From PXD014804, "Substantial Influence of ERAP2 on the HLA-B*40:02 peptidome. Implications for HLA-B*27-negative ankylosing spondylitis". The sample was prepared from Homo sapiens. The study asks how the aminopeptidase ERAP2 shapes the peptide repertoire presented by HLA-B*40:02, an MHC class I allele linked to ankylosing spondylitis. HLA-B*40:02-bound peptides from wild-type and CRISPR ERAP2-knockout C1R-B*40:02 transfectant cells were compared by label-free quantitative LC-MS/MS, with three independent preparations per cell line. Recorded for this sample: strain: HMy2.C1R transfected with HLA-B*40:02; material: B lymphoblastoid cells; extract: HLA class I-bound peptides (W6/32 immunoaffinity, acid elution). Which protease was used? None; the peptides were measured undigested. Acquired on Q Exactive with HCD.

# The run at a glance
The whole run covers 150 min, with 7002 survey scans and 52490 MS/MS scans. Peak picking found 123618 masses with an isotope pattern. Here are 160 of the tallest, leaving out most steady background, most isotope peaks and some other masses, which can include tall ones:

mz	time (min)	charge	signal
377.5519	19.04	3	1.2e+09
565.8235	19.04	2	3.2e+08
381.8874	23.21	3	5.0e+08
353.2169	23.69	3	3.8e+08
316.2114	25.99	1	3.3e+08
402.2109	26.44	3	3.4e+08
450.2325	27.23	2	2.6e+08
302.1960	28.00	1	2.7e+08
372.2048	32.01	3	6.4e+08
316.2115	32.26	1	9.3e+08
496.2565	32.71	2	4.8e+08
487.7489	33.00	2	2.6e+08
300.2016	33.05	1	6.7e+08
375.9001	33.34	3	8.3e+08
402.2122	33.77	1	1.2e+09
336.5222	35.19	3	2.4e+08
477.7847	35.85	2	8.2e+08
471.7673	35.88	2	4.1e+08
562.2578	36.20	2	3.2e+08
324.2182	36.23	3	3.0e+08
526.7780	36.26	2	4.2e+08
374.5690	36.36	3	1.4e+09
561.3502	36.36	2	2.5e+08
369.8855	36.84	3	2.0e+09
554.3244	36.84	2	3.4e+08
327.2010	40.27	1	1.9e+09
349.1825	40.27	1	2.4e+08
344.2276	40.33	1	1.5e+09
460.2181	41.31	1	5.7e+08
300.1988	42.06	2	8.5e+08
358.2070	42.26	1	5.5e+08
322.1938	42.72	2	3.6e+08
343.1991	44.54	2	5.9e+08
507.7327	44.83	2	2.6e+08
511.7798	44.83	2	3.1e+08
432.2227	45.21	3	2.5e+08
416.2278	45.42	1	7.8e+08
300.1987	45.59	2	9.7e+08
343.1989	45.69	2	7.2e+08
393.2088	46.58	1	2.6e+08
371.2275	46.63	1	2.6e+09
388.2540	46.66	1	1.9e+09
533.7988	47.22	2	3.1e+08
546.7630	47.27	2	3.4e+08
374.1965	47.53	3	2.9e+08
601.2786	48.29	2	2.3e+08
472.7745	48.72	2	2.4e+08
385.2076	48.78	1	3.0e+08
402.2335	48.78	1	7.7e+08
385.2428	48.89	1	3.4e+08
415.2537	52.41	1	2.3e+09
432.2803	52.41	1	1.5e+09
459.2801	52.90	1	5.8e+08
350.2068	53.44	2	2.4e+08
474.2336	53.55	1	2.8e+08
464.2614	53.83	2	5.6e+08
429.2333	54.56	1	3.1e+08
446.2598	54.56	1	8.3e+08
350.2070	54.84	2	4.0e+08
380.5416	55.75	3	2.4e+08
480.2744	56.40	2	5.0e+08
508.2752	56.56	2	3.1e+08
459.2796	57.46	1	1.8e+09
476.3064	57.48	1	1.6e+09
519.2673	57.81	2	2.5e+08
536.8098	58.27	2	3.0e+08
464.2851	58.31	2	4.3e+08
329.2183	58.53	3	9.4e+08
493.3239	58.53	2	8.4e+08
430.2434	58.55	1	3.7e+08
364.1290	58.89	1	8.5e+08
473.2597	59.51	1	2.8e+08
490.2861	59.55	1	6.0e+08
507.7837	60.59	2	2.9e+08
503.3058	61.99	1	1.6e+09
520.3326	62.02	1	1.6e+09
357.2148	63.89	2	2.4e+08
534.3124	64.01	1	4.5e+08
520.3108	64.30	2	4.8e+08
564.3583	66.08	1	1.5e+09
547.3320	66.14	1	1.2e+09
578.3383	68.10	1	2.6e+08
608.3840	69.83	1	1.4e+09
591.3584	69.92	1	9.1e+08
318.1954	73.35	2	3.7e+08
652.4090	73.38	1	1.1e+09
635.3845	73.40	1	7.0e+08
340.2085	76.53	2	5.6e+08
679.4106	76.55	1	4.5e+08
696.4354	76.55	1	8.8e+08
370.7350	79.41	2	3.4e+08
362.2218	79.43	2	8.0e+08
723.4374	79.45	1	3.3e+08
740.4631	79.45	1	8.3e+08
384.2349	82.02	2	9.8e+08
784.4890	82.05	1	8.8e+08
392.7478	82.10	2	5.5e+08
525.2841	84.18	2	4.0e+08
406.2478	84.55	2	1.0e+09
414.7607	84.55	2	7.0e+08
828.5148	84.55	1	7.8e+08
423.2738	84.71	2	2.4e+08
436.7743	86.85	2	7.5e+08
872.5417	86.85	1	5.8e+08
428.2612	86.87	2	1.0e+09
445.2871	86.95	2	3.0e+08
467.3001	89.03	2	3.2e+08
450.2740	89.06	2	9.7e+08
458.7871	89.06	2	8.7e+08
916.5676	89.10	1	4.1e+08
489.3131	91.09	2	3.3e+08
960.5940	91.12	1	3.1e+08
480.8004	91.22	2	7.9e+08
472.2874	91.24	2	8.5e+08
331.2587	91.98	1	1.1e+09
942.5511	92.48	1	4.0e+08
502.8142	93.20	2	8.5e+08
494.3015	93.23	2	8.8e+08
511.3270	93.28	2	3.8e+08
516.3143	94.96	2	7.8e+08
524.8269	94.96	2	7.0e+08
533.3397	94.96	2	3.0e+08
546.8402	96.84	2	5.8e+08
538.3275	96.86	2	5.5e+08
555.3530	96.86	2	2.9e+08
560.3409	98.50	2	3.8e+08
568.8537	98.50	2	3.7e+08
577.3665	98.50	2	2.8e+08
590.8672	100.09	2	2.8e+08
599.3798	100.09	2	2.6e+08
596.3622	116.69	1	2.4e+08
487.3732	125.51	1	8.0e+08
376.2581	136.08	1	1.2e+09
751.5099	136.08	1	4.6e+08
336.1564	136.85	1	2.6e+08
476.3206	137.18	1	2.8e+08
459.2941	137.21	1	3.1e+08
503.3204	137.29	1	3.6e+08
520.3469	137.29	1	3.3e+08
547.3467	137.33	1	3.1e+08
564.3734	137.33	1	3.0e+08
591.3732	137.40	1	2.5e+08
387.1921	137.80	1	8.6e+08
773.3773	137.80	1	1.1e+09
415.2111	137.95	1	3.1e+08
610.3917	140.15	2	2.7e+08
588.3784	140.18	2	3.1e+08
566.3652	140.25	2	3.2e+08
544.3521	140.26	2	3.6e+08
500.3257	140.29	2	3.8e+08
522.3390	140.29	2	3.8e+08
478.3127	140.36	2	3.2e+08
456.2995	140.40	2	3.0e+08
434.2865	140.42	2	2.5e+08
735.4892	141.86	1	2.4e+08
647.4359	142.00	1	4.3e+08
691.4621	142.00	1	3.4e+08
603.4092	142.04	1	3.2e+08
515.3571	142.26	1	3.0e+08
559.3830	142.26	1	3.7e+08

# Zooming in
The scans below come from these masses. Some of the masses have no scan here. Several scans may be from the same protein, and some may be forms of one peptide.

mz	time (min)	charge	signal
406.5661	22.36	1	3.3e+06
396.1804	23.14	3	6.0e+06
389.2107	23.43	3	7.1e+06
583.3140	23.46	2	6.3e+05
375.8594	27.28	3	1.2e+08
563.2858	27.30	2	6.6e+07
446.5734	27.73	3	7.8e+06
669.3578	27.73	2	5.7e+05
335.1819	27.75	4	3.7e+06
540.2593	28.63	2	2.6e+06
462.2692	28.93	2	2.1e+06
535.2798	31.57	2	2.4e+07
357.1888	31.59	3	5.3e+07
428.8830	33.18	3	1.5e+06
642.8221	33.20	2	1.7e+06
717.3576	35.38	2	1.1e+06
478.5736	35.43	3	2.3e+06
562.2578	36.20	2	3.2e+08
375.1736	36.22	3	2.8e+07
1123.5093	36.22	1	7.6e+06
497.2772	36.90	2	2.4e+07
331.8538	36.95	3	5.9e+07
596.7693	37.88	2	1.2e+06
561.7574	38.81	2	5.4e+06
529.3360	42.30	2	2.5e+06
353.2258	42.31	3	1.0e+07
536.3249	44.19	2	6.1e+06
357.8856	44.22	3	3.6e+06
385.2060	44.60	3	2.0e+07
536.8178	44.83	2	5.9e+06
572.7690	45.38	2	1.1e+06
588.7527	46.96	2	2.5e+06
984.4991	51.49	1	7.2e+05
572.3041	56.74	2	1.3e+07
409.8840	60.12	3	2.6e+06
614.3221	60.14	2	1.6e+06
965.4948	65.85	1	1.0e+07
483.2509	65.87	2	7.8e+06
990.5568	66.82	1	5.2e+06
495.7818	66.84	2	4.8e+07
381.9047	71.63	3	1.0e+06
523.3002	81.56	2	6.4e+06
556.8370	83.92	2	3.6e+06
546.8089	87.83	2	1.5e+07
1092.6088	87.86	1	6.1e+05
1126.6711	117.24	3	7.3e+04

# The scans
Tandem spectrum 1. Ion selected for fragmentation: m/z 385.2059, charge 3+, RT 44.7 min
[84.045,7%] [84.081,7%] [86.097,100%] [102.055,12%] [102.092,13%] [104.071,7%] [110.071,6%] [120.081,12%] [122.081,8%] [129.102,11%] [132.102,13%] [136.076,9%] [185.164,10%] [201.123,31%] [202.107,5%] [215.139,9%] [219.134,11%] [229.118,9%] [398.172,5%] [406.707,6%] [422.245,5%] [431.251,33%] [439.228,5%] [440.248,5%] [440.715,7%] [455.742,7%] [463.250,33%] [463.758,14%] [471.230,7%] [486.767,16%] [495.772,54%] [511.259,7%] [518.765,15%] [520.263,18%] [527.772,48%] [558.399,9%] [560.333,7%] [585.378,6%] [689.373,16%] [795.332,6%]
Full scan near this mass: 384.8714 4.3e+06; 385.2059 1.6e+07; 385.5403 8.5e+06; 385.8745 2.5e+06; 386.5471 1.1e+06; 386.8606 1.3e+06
Ranking:
1) VEFRAGKM[Oxidation]SL - 90%
Assigned peaks: 84.05 -> immonium E-18, 84.08 -> immonium K-17, 86.10 -> immonium L/I, 102.06 -> immonium E, 120.08 -> immonium F, 132.10 -> y1, 201.12 -> a2, 219.13 -> y2, 229.12 -> b2, 431.25 -> y8-64^2, 463.25 -> y8^2, 495.77 -> y9-64^2, 518.77 -> y9-18^2, 527.77 -> y9^2

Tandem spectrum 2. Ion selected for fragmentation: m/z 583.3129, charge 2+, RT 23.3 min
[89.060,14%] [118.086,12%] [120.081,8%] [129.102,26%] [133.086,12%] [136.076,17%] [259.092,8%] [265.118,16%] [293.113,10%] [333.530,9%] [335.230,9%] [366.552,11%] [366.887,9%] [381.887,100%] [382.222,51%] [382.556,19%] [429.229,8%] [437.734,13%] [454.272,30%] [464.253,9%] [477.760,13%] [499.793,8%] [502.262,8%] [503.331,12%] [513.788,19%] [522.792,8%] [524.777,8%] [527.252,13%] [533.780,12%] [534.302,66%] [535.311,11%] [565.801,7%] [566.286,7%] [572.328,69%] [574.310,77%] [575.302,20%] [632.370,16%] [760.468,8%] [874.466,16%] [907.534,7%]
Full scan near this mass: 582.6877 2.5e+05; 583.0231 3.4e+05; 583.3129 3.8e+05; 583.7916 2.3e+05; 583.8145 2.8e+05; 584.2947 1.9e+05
Ranking:
1) EEFKEKRTV - 99%
Assigned peaks: 118.09 -> y1, 120.08 -> immonium F, 259.09 -> b2, 454.27 -> y7^2, 503.33 -> y4, 524.78 -> b8^2, 574.31 -> prec-18^2, 632.37 -> y5, 760.47 -> y6, 907.53 -> y7

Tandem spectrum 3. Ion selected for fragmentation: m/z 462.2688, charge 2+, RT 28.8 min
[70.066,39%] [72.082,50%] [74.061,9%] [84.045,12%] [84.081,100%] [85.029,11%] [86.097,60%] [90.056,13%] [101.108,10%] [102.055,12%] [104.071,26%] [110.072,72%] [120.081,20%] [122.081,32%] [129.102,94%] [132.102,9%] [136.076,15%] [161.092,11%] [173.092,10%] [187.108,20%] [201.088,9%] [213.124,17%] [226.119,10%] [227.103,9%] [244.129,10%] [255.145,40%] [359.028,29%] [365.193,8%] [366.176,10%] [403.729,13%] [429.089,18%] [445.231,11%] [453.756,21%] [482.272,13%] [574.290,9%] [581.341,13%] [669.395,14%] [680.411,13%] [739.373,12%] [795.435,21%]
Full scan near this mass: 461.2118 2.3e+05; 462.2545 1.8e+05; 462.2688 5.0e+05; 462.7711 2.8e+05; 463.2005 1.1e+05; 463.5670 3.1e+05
Ranking:
1) KDVVVQHV - 99%
Assigned peaks: 72.08 -> immonium V, 84.05 -> immonium Q-17, 84.08 -> immonium K-17, 101.11 -> a1, 110.07 -> immonium H, 213.12 -> b4-17^2, 226.12 -> b2-18, 227.10 -> b2-17, 244.13 -> b2, 255.15 -> y2, 365.19 -> y3-18, 366.18 -> y3-17, 403.73 -> b7^2, 453.76 -> prec-17^2, 482.27 -> y4, 581.34 -> y5, 669.40 -> b6, 680.41 -> y6, 795.44 -> y7

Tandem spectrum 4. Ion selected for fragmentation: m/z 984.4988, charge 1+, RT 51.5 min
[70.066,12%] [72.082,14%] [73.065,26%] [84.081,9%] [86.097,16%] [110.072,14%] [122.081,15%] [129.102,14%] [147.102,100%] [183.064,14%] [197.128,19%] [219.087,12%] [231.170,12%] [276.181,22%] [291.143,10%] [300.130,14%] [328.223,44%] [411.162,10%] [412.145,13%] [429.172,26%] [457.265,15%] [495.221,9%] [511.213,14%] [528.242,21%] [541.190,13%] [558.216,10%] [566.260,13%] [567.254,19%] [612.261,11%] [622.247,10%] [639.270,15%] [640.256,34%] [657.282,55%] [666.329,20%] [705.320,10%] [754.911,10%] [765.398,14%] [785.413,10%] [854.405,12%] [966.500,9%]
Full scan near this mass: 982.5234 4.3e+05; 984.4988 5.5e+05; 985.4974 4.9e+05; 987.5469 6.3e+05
Ranking:
1) VENGQEPVI - 85%
2) none of these - 15%
Assigned peaks: 70.07 -> immonium P, 72.08 -> immonium V, 86.10 -> immonium L/I, 231.17 -> y2, 300.13 -> int. NGQ, 328.22 -> y3, 429.17 -> int. ENGQ, 457.27 -> y4, 511.21 -> b5-17, 528.24 -> b5, 639.27 -> b6-18, 640.26 -> b6-17, 657.28 -> b6

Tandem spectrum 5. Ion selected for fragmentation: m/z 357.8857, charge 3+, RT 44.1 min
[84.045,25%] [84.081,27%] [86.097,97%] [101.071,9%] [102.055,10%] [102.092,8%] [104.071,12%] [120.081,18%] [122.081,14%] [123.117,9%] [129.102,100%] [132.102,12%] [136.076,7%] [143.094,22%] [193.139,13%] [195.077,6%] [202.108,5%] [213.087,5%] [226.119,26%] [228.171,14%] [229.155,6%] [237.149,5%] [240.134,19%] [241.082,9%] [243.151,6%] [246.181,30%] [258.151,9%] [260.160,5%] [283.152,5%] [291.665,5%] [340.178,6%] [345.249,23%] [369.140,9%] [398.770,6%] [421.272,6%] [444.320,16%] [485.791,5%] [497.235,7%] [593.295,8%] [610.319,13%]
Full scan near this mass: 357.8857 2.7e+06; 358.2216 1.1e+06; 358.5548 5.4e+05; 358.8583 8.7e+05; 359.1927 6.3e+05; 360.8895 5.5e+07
Ranking:
1) EEQKIVVKV - 90%
Assigned peaks: 84.05 -> immonium E-18, 84.08 -> immonium K-17, 86.10 -> immonium L/I, 101.07 -> immonium Q, 102.06 -> a1, 228.17 -> y2-18, 229.16 -> y2-17, 241.08 -> b2-18, 246.18 -> y2, 345.25 -> y3, 369.14 -> b3-18, 398.77 -> y7-17^2, 444.32 -> y4, 497.24 -> b4-18, 610.32 -> b5-18

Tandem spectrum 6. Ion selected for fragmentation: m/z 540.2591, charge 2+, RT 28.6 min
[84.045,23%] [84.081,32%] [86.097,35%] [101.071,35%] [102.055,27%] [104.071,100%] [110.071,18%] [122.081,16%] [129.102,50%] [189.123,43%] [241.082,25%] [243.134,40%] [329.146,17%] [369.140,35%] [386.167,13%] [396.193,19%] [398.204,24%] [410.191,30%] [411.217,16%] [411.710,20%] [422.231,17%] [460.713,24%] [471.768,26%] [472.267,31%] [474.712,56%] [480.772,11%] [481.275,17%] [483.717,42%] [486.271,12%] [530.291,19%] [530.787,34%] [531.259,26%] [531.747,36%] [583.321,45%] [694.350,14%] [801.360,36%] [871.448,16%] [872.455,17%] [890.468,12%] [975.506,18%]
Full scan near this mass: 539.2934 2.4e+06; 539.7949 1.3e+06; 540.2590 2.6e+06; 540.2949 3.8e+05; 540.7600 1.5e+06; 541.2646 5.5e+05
Ranking:
1) [Gln->pyro-Glu]-QEQQGKHEL - 99%
Assigned peaks: 84.05 -> a1, 84.08 -> immonium K-17, 86.10 -> immonium L/I, 101.07 -> immonium Q, 102.06 -> immonium E, 110.07 -> immonium H, 241.08 -> b2, 243.13 -> y2-18, 369.14 -> b3, 386.17 -> int. EQQ, 398.20 -> y3, 410.19 -> b7^2, 411.22 -> y7-18^2, 411.71 -> y7-17^2, 474.71 -> b8^2, 531.26 -> prec-18^2, 531.75 -> prec-17^2, 583.32 -> y5, 694.35 -> y6-17, 801.36 -> b7-18

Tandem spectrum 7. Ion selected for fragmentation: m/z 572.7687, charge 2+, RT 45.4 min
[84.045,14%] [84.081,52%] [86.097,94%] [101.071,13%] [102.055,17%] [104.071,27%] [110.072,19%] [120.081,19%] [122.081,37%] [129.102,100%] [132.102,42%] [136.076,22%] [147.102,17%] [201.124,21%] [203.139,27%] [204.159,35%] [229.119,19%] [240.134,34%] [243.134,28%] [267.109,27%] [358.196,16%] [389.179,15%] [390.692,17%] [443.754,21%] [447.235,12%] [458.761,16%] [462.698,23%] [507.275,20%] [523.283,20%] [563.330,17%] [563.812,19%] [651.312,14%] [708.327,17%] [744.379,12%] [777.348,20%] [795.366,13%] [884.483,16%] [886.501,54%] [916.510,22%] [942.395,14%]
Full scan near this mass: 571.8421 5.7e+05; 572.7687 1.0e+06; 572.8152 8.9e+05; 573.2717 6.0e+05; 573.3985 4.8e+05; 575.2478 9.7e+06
Ranking:
1) HEPSSIGSM[Oxidation]AL - 99%
Assigned peaks: 84.05 -> immonium E-18, 86.10 -> immonium L/I, 102.06 -> immonium E, 110.07 -> immonium H, 132.10 -> y1, 203.14 -> y2, 267.11 -> b2, 389.18 -> b8-18^2, 462.70 -> b9-18^2, 651.31 -> b6, 708.33 -> b7, 777.35 -> b8-18, 795.37 -> b8, 942.40 -> b9

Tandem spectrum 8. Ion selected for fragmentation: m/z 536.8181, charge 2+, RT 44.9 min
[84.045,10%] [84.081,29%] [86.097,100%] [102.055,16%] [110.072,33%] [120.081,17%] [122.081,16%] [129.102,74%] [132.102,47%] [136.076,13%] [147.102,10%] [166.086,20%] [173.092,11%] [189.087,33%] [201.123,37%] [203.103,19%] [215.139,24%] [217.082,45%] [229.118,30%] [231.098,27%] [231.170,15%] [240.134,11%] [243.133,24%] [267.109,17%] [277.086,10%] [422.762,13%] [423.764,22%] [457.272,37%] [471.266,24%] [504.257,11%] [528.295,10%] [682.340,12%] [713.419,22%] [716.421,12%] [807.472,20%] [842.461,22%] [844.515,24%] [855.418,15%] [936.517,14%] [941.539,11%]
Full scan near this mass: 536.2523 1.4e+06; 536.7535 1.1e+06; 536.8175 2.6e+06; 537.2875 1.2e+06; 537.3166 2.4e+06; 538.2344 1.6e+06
Ranking:
1) VEKLKDEVL - 99%
Assigned peaks: 84.05 -> immonium E-18, 84.08 -> immonium K-17, 86.10 -> immonium L/I, 102.06 -> immonium E, 132.10 -> y1, 201.12 -> a2, 229.12 -> b2, 231.17 -> y2, 422.76 -> y7^2, 471.27 -> b8^2, 713.42 -> b6, 716.42 -> y6, 842.46 -> b7, 844.52 -> y7, 941.54 -> b8

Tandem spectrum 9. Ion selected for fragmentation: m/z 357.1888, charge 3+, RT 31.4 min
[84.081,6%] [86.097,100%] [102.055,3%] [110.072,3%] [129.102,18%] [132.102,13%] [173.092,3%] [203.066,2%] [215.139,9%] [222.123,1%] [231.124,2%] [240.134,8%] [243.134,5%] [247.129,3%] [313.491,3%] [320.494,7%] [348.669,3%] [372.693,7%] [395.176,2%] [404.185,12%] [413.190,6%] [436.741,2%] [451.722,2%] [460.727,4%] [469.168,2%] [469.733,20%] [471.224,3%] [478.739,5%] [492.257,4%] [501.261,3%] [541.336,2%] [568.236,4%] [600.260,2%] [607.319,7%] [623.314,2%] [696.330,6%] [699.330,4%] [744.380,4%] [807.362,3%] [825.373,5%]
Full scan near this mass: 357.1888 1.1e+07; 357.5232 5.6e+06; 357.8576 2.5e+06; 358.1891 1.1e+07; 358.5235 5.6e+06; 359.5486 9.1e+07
Ranking:
1) IEKVEHSDL - 99%
Assigned peaks: 84.08 -> immonium K-17, 86.10 -> immonium L/I, 102.06 -> immonium E, 110.07 -> immonium H, 132.10 -> y1, 203.07 -> int. SD, 215.14 -> a2, 243.13 -> b2, 247.13 -> y2, 460.73 -> b8-18^2, 469.17 -> int. EHSD, 469.73 -> b8^2, 471.22 -> y4, 478.74 -> y8^2, 600.26 -> y5, 699.33 -> y6

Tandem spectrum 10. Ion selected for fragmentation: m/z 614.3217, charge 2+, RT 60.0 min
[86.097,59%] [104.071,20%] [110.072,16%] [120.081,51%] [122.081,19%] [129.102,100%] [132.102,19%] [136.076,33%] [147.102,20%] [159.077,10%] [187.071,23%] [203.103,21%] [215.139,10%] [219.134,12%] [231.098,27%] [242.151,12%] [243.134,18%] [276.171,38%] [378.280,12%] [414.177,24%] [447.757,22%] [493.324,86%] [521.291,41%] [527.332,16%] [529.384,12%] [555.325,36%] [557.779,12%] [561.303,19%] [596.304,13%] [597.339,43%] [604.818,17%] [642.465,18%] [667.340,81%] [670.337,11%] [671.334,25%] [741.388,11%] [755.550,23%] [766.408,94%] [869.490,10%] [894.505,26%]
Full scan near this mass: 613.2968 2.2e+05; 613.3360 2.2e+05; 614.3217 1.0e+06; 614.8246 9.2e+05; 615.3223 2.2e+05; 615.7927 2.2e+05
Ranking:
1) GEFKVSERYL - 99%
Assigned peaks: 86.10 -> immonium L/I, 120.08 -> immonium F, 132.10 -> y1, 136.08 -> immonium Y, 159.08 -> a2, 187.07 -> b2, 276.17 -> int. FK, 447.76 -> y7^2, 521.29 -> y8^2, 561.30 -> b5, 667.34 -> y5, 766.41 -> y6, 894.51 -> y7

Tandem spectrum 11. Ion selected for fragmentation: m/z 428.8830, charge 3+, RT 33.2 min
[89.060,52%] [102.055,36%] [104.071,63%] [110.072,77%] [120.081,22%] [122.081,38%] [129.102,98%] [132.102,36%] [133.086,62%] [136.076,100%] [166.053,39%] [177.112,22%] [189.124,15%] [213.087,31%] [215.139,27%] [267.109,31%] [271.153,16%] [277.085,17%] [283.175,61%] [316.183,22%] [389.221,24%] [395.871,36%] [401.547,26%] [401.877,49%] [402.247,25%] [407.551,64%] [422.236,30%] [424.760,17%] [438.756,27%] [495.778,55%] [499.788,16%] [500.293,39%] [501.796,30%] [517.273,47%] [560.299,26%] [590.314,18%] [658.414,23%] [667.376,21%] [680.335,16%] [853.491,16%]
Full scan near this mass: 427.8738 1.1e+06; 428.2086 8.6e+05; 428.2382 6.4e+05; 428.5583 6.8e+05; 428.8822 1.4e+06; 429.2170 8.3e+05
Ranking:
1) HEILRQVNEM[Oxidation] - 99%
Assigned peaks: 102.06 -> immonium E, 110.07 -> immonium H, 166.05 -> y1, 267.11 -> b2, 277.09 -> y2-18, 316.18 -> b5-18^2, 389.22 -> b6^2, 407.55 -> prec-64^3, 438.76 -> b7^2, 495.78 -> b8^2, 560.30 -> b9^2

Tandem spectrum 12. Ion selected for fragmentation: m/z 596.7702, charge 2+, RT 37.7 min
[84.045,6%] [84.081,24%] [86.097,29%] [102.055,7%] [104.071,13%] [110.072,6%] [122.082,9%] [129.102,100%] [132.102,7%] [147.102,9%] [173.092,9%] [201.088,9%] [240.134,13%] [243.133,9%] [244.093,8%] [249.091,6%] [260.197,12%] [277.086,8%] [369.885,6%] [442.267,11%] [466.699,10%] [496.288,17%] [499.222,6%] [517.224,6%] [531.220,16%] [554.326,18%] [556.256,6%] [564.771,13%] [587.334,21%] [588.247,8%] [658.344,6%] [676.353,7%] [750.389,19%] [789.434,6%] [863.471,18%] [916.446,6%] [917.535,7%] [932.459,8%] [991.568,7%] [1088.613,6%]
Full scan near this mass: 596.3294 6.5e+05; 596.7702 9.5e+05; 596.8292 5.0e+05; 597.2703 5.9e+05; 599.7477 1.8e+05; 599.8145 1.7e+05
Ranking:
1) M[Oxidation]EEKFHNEL - 90%
Assigned peaks: 84.05 -> immonium E-18, 84.08 -> immonium K-17, 86.10 -> immonium L/I, 102.06 -> immonium E, 110.07 -> immonium H, 132.10 -> y1, 243.13 -> y2-18, 249.09 -> a2, 277.09 -> b2, 466.70 -> b7^2, 531.22 -> b8^2, 564.77 -> prec-64^2, 916.45 -> y7

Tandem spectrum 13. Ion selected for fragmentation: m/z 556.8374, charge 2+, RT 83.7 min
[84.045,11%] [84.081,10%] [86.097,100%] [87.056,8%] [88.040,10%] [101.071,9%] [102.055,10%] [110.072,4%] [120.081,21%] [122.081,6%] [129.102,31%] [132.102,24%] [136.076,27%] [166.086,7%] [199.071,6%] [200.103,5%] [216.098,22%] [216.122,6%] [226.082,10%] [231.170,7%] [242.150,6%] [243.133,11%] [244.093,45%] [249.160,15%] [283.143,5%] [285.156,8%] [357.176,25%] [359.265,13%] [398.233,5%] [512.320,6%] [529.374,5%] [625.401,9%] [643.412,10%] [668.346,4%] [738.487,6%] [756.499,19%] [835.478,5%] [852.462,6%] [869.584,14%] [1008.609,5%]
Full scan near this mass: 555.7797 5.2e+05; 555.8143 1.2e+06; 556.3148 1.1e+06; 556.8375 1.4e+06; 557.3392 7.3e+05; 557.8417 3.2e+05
Ranking:
1) NEILNGIKVL - 99%
Assigned peaks: 84.05 -> immonium E-18, 84.08 -> immonium K-17, 86.10 -> immonium L/I, 87.06 -> a1, 102.06 -> immonium E, 132.10 -> y1, 216.10 -> a2, 226.08 -> b2-18, 231.17 -> y2, 243.13 -> int. EI, 244.09 -> b2, 285.16 -> int. LNG, 357.18 -> b3, 359.27 -> y3, 529.37 -> y5, 643.41 -> y6, 756.50 -> y7, 869.58 -> y8

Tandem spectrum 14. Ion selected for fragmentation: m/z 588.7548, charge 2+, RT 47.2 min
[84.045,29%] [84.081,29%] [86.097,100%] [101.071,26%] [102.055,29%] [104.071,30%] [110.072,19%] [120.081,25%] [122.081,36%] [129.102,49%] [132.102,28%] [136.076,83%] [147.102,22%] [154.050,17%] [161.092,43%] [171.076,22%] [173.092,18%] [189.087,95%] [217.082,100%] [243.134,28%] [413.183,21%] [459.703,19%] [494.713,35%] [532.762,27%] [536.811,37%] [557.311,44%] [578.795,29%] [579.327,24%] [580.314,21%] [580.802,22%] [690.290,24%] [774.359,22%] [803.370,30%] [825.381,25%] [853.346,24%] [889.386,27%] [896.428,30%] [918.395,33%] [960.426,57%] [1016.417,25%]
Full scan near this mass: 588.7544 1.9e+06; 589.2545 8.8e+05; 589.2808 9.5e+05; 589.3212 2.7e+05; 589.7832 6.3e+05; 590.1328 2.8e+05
Ranking:
1) SEADM[Oxidation]RFYAA - 99%
Assigned peaks: 84.05 -> immonium E-18, 102.06 -> immonium E, 120.08 -> immonium F, 136.08 -> immonium Y, 161.09 -> y2, 189.09 -> a2, 217.08 -> b2, 774.36 -> y6, 853.35 -> b7, 889.39 -> y7, 896.43 -> y8-64, 960.43 -> y8, 1016.42 -> b8

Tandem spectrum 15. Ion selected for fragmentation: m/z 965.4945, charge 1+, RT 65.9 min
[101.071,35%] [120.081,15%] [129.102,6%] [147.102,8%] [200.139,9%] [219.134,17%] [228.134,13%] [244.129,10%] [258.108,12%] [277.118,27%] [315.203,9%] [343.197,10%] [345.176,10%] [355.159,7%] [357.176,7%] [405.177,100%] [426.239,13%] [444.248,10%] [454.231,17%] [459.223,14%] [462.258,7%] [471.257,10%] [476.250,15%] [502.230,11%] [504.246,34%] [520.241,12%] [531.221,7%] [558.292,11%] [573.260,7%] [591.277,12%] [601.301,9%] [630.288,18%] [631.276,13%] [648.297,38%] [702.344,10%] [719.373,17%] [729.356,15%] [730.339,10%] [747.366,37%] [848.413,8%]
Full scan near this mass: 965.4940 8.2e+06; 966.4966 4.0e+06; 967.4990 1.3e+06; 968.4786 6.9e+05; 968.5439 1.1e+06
Ranking:
1) FEQVSGVTV - 99%
Assigned peaks: 101.07 -> immonium Q, 120.08 -> immonium F, 200.14 -> int. QV-28, 219.13 -> y2, 228.13 -> int. QV, 244.13 -> int. VSG, 258.11 -> int. EQ, 277.12 -> b2, 343.20 -> int. VSGV, 345.18 -> int. SGVT, 357.18 -> int. EQV, 405.18 -> b3, 444.25 -> y5-18, 462.26 -> y5, 476.25 -> a4, 504.25 -> b4, 591.28 -> b5, 630.29 -> b6-18, 631.28 -> b6-17, 648.30 -> b6, 719.37 -> a7, 729.36 -> b7-18, 730.34 -> b7-17, 747.37 -> b7, 848.41 -> b8

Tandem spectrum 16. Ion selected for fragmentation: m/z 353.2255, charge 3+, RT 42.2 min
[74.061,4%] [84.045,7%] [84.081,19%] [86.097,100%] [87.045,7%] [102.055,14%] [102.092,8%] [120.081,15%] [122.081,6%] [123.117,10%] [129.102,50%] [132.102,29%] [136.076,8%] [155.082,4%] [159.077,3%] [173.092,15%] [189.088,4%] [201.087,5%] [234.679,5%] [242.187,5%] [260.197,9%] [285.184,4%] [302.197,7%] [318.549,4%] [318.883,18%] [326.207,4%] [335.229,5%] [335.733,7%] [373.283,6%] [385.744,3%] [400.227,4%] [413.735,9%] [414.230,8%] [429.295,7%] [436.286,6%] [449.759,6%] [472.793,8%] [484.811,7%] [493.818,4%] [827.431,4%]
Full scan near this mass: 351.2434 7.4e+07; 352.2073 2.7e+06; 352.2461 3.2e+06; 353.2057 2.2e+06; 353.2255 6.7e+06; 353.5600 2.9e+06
Ranking:
1) AEKDKILKL - 99%
Assigned peaks: 84.05 -> immonium E-18, 84.08 -> immonium K-17, 86.10 -> immonium L/I, 102.06 -> immonium E, 132.10 -> y1, 173.09 -> a2, 201.09 -> b2, 242.19 -> y2-18, 260.20 -> y2, 373.28 -> y3, 429.30 -> y7^2, 484.81 -> y8-18^2, 493.82 -> y8^2

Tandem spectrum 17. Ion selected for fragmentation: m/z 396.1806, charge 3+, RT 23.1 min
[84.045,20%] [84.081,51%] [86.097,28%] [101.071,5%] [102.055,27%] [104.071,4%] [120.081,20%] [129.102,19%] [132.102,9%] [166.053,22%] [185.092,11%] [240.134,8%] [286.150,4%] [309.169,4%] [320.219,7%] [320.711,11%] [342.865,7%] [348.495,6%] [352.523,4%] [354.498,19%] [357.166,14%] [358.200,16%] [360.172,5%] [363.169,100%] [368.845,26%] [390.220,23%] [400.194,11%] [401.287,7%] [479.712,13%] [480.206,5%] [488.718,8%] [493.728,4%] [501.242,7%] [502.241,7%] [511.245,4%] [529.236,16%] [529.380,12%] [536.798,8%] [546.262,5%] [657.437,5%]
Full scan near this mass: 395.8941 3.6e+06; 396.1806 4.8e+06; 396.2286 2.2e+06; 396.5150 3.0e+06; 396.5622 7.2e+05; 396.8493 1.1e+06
Ranking:
1) KEKEFEETM[Oxidation] - 60%
2) none of these - 40%
Assigned peaks: 84.05 -> immonium E-18, 84.08 -> immonium K-17, 102.06 -> immonium E, 120.08 -> immonium F, 166.05 -> y1, 240.13 -> b2-18, 502.24 -> b8-18^2, 511.25 -> b8^2
Likely interfering peptide: RENEQKRIL (3+), giving 132.10 -> y1, 286.15 -> b2, 400.19 -> b3, 401.29 -> y3, 529.24 -> b4, 529.38 -> y4, 657.44 -> y5

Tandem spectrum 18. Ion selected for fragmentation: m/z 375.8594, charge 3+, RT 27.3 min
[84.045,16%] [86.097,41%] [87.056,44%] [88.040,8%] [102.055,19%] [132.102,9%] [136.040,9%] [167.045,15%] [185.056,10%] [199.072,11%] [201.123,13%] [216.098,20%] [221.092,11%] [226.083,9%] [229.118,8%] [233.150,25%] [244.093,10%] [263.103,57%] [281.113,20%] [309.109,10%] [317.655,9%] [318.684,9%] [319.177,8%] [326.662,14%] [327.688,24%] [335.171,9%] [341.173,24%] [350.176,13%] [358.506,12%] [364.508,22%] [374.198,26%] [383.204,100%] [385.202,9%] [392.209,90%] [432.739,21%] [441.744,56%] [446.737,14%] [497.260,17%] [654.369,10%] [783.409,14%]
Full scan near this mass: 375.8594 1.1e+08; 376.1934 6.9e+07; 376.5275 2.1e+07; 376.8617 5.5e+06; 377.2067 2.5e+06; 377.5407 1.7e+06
Ranking:
1) NEVEQRHTL - 99%
Assigned peaks: 84.05 -> immonium E-18, 86.10 -> immonium L/I, 87.06 -> a1, 102.06 -> immonium E, 132.10 -> y1, 201.12 -> int. EV-28, 216.10 -> a2, 226.08 -> b2-18, 229.12 -> int. EV, 233.15 -> y2, 244.09 -> b2, 318.68 -> y5-18^2, 319.18 -> y5-17^2, 327.69 -> y5^2, 383.20 -> y6-18^2, 392.21 -> y6^2, 432.74 -> y7-18^2, 441.74 -> y7^2, 497.26 -> y8-18^2, 654.37 -> y5, 783.41 -> y6

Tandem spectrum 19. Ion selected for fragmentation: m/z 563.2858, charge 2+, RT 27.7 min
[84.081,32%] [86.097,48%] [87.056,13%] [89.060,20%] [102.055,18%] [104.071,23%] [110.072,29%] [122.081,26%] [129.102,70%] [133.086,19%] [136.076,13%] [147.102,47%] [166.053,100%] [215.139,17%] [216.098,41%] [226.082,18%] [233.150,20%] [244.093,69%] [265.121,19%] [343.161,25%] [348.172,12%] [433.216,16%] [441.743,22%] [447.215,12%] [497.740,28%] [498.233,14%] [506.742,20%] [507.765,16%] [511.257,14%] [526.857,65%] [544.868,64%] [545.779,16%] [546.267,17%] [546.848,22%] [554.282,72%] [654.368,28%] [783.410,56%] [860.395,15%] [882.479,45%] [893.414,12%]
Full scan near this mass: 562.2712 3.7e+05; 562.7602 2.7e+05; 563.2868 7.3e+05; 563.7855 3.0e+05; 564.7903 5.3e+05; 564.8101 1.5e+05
The same neutral mass as scan 18, at another charge and at about the same time. Shared peaks include scan 18's b2, y2, y5, y6 and y7^2.
Ranking:
1) NEVEQRHTL - 99%
Assigned peaks: 86.10 -> immonium L/I, 87.06 -> a1, 102.06 -> immonium E, 110.07 -> immonium H, 215.14 -> y2-18, 216.10 -> a2, 226.08 -> b2-18, 233.15 -> y2, 244.09 -> b2, 343.16 -> b3, 441.74 -> y7^2, 447.22 -> b7^2, 497.74 -> b8^2, 554.28 -> prec-18^2, 654.37 -> y5, 783.41 -> y6, 882.48 -> y7

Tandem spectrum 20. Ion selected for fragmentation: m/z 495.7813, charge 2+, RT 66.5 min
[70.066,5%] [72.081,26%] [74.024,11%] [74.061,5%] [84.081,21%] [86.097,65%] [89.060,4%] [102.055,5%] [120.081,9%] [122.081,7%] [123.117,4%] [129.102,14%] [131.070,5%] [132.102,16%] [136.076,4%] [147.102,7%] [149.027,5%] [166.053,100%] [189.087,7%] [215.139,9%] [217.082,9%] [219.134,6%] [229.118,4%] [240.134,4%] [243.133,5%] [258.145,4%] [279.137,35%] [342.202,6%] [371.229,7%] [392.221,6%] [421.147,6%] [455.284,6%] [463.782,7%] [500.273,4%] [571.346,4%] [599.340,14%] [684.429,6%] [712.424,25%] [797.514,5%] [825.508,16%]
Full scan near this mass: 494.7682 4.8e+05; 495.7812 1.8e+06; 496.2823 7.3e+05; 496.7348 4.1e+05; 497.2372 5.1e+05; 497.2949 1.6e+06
Ranking:
1) KELEVLLM[Oxidation] - 99%
Assigned peaks: 72.08 -> immonium V, 84.08 -> immonium K-17, 86.10 -> immonium L/I, 102.06 -> immonium E, 166.05 -> y1, 215.14 -> y2-64, 229.12 -> int. EV, 240.13 -> b2-18, 243.13 -> int. EL, 258.15 -> b2, 279.14 -> y2, 342.20 -> int. LEV, 371.23 -> b3, 392.22 -> y3, 455.28 -> int. LEVL, 463.78 -> prec-64^2, 500.27 -> b4, 571.35 -> a5, 599.34 -> b5, 684.43 -> a6, 712.42 -> b6, 797.51 -> a7, 825.51 -> b7

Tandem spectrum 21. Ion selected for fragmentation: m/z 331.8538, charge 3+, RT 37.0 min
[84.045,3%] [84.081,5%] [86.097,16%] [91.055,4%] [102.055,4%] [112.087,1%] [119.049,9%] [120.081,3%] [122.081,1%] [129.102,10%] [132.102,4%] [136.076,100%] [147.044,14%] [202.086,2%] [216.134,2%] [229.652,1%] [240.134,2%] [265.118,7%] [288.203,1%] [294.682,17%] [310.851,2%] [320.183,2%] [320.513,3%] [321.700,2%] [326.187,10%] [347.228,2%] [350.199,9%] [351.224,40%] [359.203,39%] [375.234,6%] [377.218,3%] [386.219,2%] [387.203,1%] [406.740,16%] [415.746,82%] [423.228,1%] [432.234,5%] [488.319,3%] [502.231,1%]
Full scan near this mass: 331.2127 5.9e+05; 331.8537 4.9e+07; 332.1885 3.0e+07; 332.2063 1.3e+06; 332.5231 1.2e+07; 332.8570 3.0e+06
Ranking:
1) YEGRISRL - 99%
Assigned peaks: 84.05 -> immonium E-18, 86.10 -> immonium L/I, 102.06 -> immonium E, 112.09 -> immonium R-17, 132.10 -> y1, 136.08 -> immonium Y, 265.12 -> a2, 288.20 -> y2, 351.22 -> y6^2, 375.23 -> y3, 406.74 -> y7-18^2, 415.75 -> y7^2, 488.32 -> y4

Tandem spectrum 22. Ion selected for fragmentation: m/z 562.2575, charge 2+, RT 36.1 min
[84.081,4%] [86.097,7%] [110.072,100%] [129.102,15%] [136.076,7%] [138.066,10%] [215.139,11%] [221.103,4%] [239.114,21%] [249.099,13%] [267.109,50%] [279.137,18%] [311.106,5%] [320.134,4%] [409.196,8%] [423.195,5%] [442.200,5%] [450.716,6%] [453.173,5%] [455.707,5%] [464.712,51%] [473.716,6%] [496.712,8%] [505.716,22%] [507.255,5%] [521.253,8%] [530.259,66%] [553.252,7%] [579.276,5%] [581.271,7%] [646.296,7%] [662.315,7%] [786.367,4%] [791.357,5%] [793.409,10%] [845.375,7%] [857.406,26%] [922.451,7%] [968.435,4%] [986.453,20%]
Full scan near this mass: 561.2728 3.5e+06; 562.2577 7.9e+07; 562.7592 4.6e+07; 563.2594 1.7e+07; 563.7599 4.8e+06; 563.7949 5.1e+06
Ranking:
1) HEADKTYM[Oxidation]L - 99%
Assigned peaks: 84.08 -> immonium K-17, 86.10 -> immonium L/I, 110.07 -> immonium H, 136.08 -> immonium Y, 215.14 -> y2-64, 239.11 -> a2, 249.10 -> b2-18, 267.11 -> b2, 279.14 -> y2, 311.11 -> int. YM[Oxidation], 320.13 -> b3-18, 423.20 -> b7^2, 442.20 -> y3, 453.17 -> b4, 496.71 -> b8^2, 530.26 -> prec-64^2, 553.25 -> prec-18^2, 581.27 -> b5, 786.37 -> y6, 793.41 -> y7-64, 845.38 -> b7, 857.41 -> y7, 922.45 -> y8-64, 968.44 -> y8-18, 986.45 -> y8

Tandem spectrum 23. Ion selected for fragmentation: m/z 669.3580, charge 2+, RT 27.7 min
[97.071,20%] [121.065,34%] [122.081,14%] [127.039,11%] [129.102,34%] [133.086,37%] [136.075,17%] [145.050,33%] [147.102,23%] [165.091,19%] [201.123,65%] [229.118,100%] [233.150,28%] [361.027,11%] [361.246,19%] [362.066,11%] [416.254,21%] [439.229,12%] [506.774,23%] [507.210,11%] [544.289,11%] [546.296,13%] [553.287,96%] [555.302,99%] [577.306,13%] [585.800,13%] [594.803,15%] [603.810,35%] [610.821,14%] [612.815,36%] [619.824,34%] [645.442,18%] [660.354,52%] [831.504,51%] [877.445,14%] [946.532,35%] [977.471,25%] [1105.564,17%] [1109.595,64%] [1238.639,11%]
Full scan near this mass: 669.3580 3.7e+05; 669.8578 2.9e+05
Ranking:
1) VEYDGERKKTL - 99%
Assigned peaks: 136.08 -> immonium Y, 201.12 -> a2, 229.12 -> b2, 233.15 -> y2, 361.25 -> y3, 416.25 -> y7^2, 507.21 -> b4, 546.30 -> y9-18^2, 553.29 -> b9^2, 555.30 -> y9^2, 594.80 -> b10-18^2, 603.81 -> b10^2, 610.82 -> y10-18^2, 619.82 -> y10^2, 645.44 -> y5, 660.35 -> prec-18^2, 831.50 -> y7, 946.53 -> y8, 977.47 -> b8, 1105.56 -> b9, 1109.60 -> y9, 1238.64 -> y10

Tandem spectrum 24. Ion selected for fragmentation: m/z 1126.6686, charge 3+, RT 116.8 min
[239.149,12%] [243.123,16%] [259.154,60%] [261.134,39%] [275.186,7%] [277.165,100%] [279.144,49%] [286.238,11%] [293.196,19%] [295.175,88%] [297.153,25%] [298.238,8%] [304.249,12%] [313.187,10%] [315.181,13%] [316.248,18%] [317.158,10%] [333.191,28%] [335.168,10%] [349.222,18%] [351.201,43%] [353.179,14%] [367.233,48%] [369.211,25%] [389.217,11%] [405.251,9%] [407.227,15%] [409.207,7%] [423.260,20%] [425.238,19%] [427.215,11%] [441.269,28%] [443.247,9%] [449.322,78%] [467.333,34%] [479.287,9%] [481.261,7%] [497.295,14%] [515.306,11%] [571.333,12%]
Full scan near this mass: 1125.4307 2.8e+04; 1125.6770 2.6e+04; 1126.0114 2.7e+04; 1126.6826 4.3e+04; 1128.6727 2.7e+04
Ranking: none found

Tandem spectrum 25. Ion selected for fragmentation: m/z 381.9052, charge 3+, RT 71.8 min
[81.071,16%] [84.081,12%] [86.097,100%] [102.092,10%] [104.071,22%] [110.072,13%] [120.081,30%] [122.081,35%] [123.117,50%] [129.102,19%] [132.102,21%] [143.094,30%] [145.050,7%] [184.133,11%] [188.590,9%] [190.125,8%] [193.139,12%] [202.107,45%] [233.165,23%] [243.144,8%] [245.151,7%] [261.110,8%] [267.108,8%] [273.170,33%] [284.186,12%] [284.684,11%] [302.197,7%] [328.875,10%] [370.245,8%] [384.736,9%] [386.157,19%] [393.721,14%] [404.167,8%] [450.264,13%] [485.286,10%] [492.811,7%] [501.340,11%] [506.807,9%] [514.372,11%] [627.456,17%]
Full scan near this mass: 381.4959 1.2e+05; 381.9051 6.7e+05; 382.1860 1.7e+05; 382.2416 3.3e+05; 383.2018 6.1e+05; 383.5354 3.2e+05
Ranking:
1) HEHLIRLLL - 99%
Assigned peaks: 86.10 -> immonium L/I, 110.07 -> immonium H, 132.10 -> y1, 267.11 -> b2, 386.16 -> b3-18, 393.72 -> b6^2, 404.17 -> b3, 450.26 -> b7^2, 506.81 -> b8^2, 514.37 -> y4, 627.46 -> y5

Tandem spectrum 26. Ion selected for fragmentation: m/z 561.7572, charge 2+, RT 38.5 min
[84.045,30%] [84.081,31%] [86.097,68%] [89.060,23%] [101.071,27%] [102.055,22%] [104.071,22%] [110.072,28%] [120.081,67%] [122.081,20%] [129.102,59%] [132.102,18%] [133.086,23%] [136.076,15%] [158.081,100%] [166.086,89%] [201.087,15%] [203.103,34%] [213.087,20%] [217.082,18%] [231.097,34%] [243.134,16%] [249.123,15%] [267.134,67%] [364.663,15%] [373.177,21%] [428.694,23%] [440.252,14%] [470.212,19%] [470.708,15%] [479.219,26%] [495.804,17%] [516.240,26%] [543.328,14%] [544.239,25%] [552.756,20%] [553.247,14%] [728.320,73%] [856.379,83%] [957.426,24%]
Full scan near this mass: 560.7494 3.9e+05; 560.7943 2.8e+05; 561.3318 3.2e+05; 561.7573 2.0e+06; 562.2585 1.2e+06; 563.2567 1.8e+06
Ranking:
1) TEREPDQTF - 99%
Assigned peaks: 84.05 -> immonium E-18, 101.07 -> immonium Q, 102.06 -> immonium E, 120.08 -> immonium F, 166.09 -> y1, 203.10 -> a2, 213.09 -> b2-18, 231.10 -> b2, 249.12 -> y2-18, 267.13 -> y2, 364.66 -> b6^2, 428.69 -> b7^2, 470.21 -> b8-18^2, 470.71 -> b8-17^2, 479.22 -> b8^2, 516.24 -> b4, 552.76 -> prec-18^2, 553.25 -> prec-17^2, 728.32 -> b6, 856.38 -> b7, 957.43 -> b8

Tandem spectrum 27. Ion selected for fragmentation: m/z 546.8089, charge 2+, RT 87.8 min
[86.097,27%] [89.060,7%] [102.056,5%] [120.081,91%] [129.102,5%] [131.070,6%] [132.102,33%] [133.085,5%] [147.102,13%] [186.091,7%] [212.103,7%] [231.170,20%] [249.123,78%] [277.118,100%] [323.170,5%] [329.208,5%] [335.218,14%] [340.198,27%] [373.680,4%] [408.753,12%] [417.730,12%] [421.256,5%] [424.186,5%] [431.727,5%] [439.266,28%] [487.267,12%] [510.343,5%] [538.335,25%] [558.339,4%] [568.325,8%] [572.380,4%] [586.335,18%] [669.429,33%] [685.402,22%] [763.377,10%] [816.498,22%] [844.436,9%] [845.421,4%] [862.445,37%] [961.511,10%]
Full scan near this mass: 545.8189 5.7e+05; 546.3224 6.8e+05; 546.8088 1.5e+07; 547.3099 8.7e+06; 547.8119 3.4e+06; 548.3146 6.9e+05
Ranking:
1) FEFPNKVVL - 99%
Assigned peaks: 86.10 -> immonium L/I, 102.06 -> immonium E, 120.08 -> immonium F, 132.10 -> y1, 212.10 -> int. PN, 231.17 -> y2, 249.12 -> a2, 277.12 -> b2, 335.22 -> y6^2, 340.20 -> int. PNK, 373.68 -> b6-17^2, 408.75 -> y7^2, 424.19 -> b3, 431.73 -> b7^2, 439.27 -> int. PNKV, 487.27 -> int. FPNK, 538.34 -> int. PNKVV, 572.38 -> y5, 669.43 -> y6, 763.38 -> b6, 816.50 -> y7, 844.44 -> b7-18, 845.42 -> b7-17, 862.45 -> b7, 961.51 -> b8

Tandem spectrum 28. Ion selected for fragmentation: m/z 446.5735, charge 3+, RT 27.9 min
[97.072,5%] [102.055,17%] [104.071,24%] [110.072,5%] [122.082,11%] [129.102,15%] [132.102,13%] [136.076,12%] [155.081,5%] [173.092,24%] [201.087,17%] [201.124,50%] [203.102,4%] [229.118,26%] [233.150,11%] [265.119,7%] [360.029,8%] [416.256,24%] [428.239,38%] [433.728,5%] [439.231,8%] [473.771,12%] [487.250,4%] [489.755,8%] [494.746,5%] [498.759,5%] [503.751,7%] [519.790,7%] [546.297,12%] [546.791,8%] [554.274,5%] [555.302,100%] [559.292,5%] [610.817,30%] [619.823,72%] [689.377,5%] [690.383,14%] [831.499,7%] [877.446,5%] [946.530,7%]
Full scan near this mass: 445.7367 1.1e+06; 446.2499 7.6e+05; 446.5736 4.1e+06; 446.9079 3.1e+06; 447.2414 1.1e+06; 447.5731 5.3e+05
The same neutral mass as scan 23, in a different charge state and at about the same time. Shared peaks include that scan's b2, y2, y7, y7^2, y8, y9^2 and y10^2.
Ranking:
1) VEYDGERKKTL - 99%
Assigned peaks: 102.06 -> immonium E, 132.10 -> y1, 136.08 -> immonium Y, 201.12 -> a2, 229.12 -> b2, 233.15 -> y2, 416.26 -> y7^2, 473.77 -> y8^2, 546.30 -> y9-18^2, 546.79 -> y9-17^2, 555.30 -> y9^2, 610.82 -> y10-18^2, 619.82 -> y10^2, 831.50 -> y7, 946.53 -> y8

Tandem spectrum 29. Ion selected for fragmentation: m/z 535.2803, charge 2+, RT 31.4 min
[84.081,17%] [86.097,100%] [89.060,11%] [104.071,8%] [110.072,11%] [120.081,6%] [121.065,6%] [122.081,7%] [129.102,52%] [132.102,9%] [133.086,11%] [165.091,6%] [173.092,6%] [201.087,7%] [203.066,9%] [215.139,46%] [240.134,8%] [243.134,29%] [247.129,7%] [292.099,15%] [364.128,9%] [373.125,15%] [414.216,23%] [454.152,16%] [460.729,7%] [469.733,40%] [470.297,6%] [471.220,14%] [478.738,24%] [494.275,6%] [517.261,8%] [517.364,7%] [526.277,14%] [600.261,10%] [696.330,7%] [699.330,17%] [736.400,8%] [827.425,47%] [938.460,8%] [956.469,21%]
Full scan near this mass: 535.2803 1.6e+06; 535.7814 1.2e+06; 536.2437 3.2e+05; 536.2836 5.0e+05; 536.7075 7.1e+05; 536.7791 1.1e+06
The same neutral mass as scan 9, at another charge and at about the same time. Shared peaks include that scan's b2, b8^2, y1, y2, y4, y5, y6 and y8^2.
Ranking:
1) IEKVEHSDL - 99%
Assigned peaks: 84.08 -> immonium K-17, 86.10 -> immonium L/I, 110.07 -> immonium H, 132.10 -> y1, 203.07 -> int. SD, 215.14 -> a2, 243.13 -> b2, 247.13 -> y2, 414.22 -> y7^2, 460.73 -> b8-18^2, 469.73 -> b8^2, 470.30 -> b4, 471.22 -> y4, 478.74 -> y8^2, 494.28 -> int. KVEH, 526.28 -> prec-18^2, 600.26 -> y5, 699.33 -> y6, 736.40 -> b6, 827.43 -> y7, 938.46 -> b8, 956.47 -> y8

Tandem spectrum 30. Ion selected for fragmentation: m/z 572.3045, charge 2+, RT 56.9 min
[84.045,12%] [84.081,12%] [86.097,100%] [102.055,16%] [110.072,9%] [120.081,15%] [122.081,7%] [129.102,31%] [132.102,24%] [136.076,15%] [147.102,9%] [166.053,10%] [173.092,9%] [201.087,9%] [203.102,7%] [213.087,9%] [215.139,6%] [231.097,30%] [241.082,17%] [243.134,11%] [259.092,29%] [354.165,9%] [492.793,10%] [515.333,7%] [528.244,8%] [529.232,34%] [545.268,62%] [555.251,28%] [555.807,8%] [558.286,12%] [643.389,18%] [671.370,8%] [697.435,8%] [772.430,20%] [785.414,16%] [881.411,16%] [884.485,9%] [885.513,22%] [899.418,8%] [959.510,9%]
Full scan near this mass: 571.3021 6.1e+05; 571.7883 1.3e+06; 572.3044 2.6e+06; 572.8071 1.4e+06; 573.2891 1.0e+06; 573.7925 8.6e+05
Ranking:
1) EELEQRNIL - 99%
Assigned peaks: 84.05 -> immonium E-18, 86.10 -> immonium L/I, 102.06 -> a1, 132.10 -> y1, 215.14 -> int. EL-28, 231.10 -> a2, 241.08 -> b2-18, 243.13 -> int. EL, 259.09 -> b2, 354.17 -> b3-18, 515.33 -> y4, 643.39 -> y5, 772.43 -> y6, 881.41 -> b7-18, 885.51 -> y7, 899.42 -> b7

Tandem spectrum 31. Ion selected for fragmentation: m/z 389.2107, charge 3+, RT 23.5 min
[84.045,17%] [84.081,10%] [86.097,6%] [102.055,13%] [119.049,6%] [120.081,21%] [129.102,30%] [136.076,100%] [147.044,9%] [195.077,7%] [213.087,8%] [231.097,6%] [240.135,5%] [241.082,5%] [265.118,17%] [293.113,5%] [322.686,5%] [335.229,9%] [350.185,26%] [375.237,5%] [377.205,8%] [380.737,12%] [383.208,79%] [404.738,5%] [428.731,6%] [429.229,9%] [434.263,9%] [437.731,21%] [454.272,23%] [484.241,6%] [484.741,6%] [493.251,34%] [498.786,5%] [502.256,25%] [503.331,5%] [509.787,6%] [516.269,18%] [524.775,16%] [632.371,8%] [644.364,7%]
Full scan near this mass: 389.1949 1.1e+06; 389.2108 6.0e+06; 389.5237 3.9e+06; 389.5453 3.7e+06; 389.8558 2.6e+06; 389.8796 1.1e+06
Same neutral mass as scan 2, in a different charge state and at about the same time. Shared peaks include that scan's b8^2, y4, y5 and y7^2.
Ranking:
1) EEFKEKRTV - 99%
Assigned peaks: 84.05 -> immonium E-18, 84.08 -> immonium K-17, 102.06 -> a1, 120.08 -> immonium F, 231.10 -> a2, 241.08 -> b2-18, 375.24 -> y3, 380.74 -> y6^2, 383.21 -> prec-18^3, 454.27 -> y7^2, 503.33 -> y4, 509.79 -> y8-18^2, 524.78 -> b8^2, 632.37 -> y5

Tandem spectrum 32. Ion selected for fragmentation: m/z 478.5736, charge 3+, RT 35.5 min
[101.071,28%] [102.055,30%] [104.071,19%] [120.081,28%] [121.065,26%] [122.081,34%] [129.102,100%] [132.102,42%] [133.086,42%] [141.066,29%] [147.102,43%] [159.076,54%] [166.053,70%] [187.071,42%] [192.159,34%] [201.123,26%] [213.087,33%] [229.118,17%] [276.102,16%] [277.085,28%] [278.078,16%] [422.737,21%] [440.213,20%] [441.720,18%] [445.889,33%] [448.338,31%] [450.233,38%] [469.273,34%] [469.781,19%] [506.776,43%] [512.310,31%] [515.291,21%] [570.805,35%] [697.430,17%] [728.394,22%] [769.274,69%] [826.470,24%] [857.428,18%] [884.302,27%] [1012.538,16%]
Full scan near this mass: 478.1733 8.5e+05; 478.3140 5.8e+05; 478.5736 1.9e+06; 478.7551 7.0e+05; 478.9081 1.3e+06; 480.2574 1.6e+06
Ranking:
1) KERLEQDLQQM[Oxidation] - 90%
Assigned peaks: 101.07 -> immonium Q, 102.06 -> immonium E, 121.07 -> b2-17^2, 166.05 -> y1, 276.10 -> y2-18, 277.09 -> y2-17, 441.72 -> b7-17^2, 450.23 -> b7^2, 506.78 -> b8^2, 570.81 -> b9^2, 1012.54 -> b8

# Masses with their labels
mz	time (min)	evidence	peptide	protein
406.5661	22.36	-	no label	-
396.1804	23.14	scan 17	KEKEFEETM[Oxidation] (uncertain)	DCTN1, if the peptide is right
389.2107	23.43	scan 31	EEFKEKRTV	BOLA3
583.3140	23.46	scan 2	EEFKEKRTV	BOLA3
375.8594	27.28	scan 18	NEVEQRHTL	TPR
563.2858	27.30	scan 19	NEVEQRHTL	TPR
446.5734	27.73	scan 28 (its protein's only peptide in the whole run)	VEYDGERKKTL	PLK1 (rests on one peptide)
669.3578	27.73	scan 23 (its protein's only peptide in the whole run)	VEYDGERKKTL	PLK1 (rests on one peptide)
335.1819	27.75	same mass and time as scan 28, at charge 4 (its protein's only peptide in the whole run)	VEYDGERKKTL	PLK1 (rests on one peptide)
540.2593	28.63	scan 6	[Gln->pyro-Glu]-QEQQGKHEL	P3H2
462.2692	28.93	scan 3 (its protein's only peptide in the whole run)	KDVVVQHV	SAMM50 (rests on one peptide)
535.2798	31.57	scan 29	IEKVEHSDL	B2M
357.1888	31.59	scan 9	IEKVEHSDL	B2M
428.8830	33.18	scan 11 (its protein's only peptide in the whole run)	HEILRQVNEM[Oxidation]	LMAN1 (rests on one peptide)
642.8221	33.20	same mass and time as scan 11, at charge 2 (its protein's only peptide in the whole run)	HEILRQVNEM[Oxidation]	LMAN1 (rests on one peptide)
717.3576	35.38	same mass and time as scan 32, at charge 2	KERLEQDLQQM[Oxidation]	TPR
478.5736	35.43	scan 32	KERLEQDLQQM[Oxidation]	TPR
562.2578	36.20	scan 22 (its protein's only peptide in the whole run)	HEADKTYM[Oxidation]L	TIPRL (rests on one peptide)
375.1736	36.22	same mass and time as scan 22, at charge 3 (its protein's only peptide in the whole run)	HEADKTYM[Oxidation]L	TIPRL (rests on one peptide)
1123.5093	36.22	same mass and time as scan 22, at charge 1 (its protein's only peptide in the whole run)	HEADKTYM[Oxidation]L	TIPRL (rests on one peptide)
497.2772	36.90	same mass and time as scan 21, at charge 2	YEGRISRL	TPR
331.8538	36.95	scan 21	YEGRISRL	TPR
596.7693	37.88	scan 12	M[Oxidation]EEKFHNEL	TPR
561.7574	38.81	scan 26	TEREPDQTF	PITHD1
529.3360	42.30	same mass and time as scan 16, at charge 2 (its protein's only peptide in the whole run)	AEKDKILKL	CALCOCO1 (rests on one peptide)
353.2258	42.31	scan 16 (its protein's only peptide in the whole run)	AEKDKILKL	CALCOCO1 (rests on one peptide)
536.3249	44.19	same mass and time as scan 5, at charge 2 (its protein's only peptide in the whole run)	EEQKIVVKV	RPL34 (rests on one peptide)
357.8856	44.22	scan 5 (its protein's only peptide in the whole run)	EEQKIVVKV	RPL34 (rests on one peptide)
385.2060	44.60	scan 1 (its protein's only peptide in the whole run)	VEFRAGKM[Oxidation]SL	ADRM1 (rests on one peptide)
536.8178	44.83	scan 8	VEKLKDEVL	DCTN1
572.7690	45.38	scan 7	HEPSSIGSM[Oxidation]AL	HYCC1
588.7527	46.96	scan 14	SEADM[Oxidation]RFYAA	GRK2
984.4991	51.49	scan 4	VENGQEPVI	ADAR
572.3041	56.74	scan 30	EELEQRNIL	PHACTR1 (or a close relative)
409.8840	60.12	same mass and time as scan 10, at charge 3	GEFKVSERYL	BCAT1
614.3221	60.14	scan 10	GEFKVSERYL	BCAT1
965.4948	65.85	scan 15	FEQVSGVTV	HYCC1
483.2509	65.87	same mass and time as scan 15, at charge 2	FEQVSGVTV	HYCC1
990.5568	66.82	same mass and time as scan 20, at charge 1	KELEVLLM[Oxidation]	RPL32
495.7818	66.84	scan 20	KELEVLLM[Oxidation]	RPL32
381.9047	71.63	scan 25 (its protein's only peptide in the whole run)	HEHLIRLLL	SEPSECS (rests on one peptide)
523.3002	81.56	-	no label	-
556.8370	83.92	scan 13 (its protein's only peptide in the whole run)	NEILNGIKVL	ABCC1 (rests on one peptide)
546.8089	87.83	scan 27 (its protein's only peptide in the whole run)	FEFPNKVVL	SLC35F5 (rests on one peptide)
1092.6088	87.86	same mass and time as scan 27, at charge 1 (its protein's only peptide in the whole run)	FEFPNKVVL	SLC35F5 (rests on one peptide)
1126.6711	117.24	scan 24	no label	-

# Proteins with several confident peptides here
- Scans 7 and 15: 2 peptides of Hyccin (HYCC1, Q9BYI3). These scans cover residues 137-147 and 454-462 of its 521 residues.
- Scans 12, 18, 19, 21 and 32: 4 peptides of Nucleoprotein TPR (TPR, P12270). These scans cover residues 271-279, 857-865, 1283-1293 and 1606-1613 of its 2363 residues.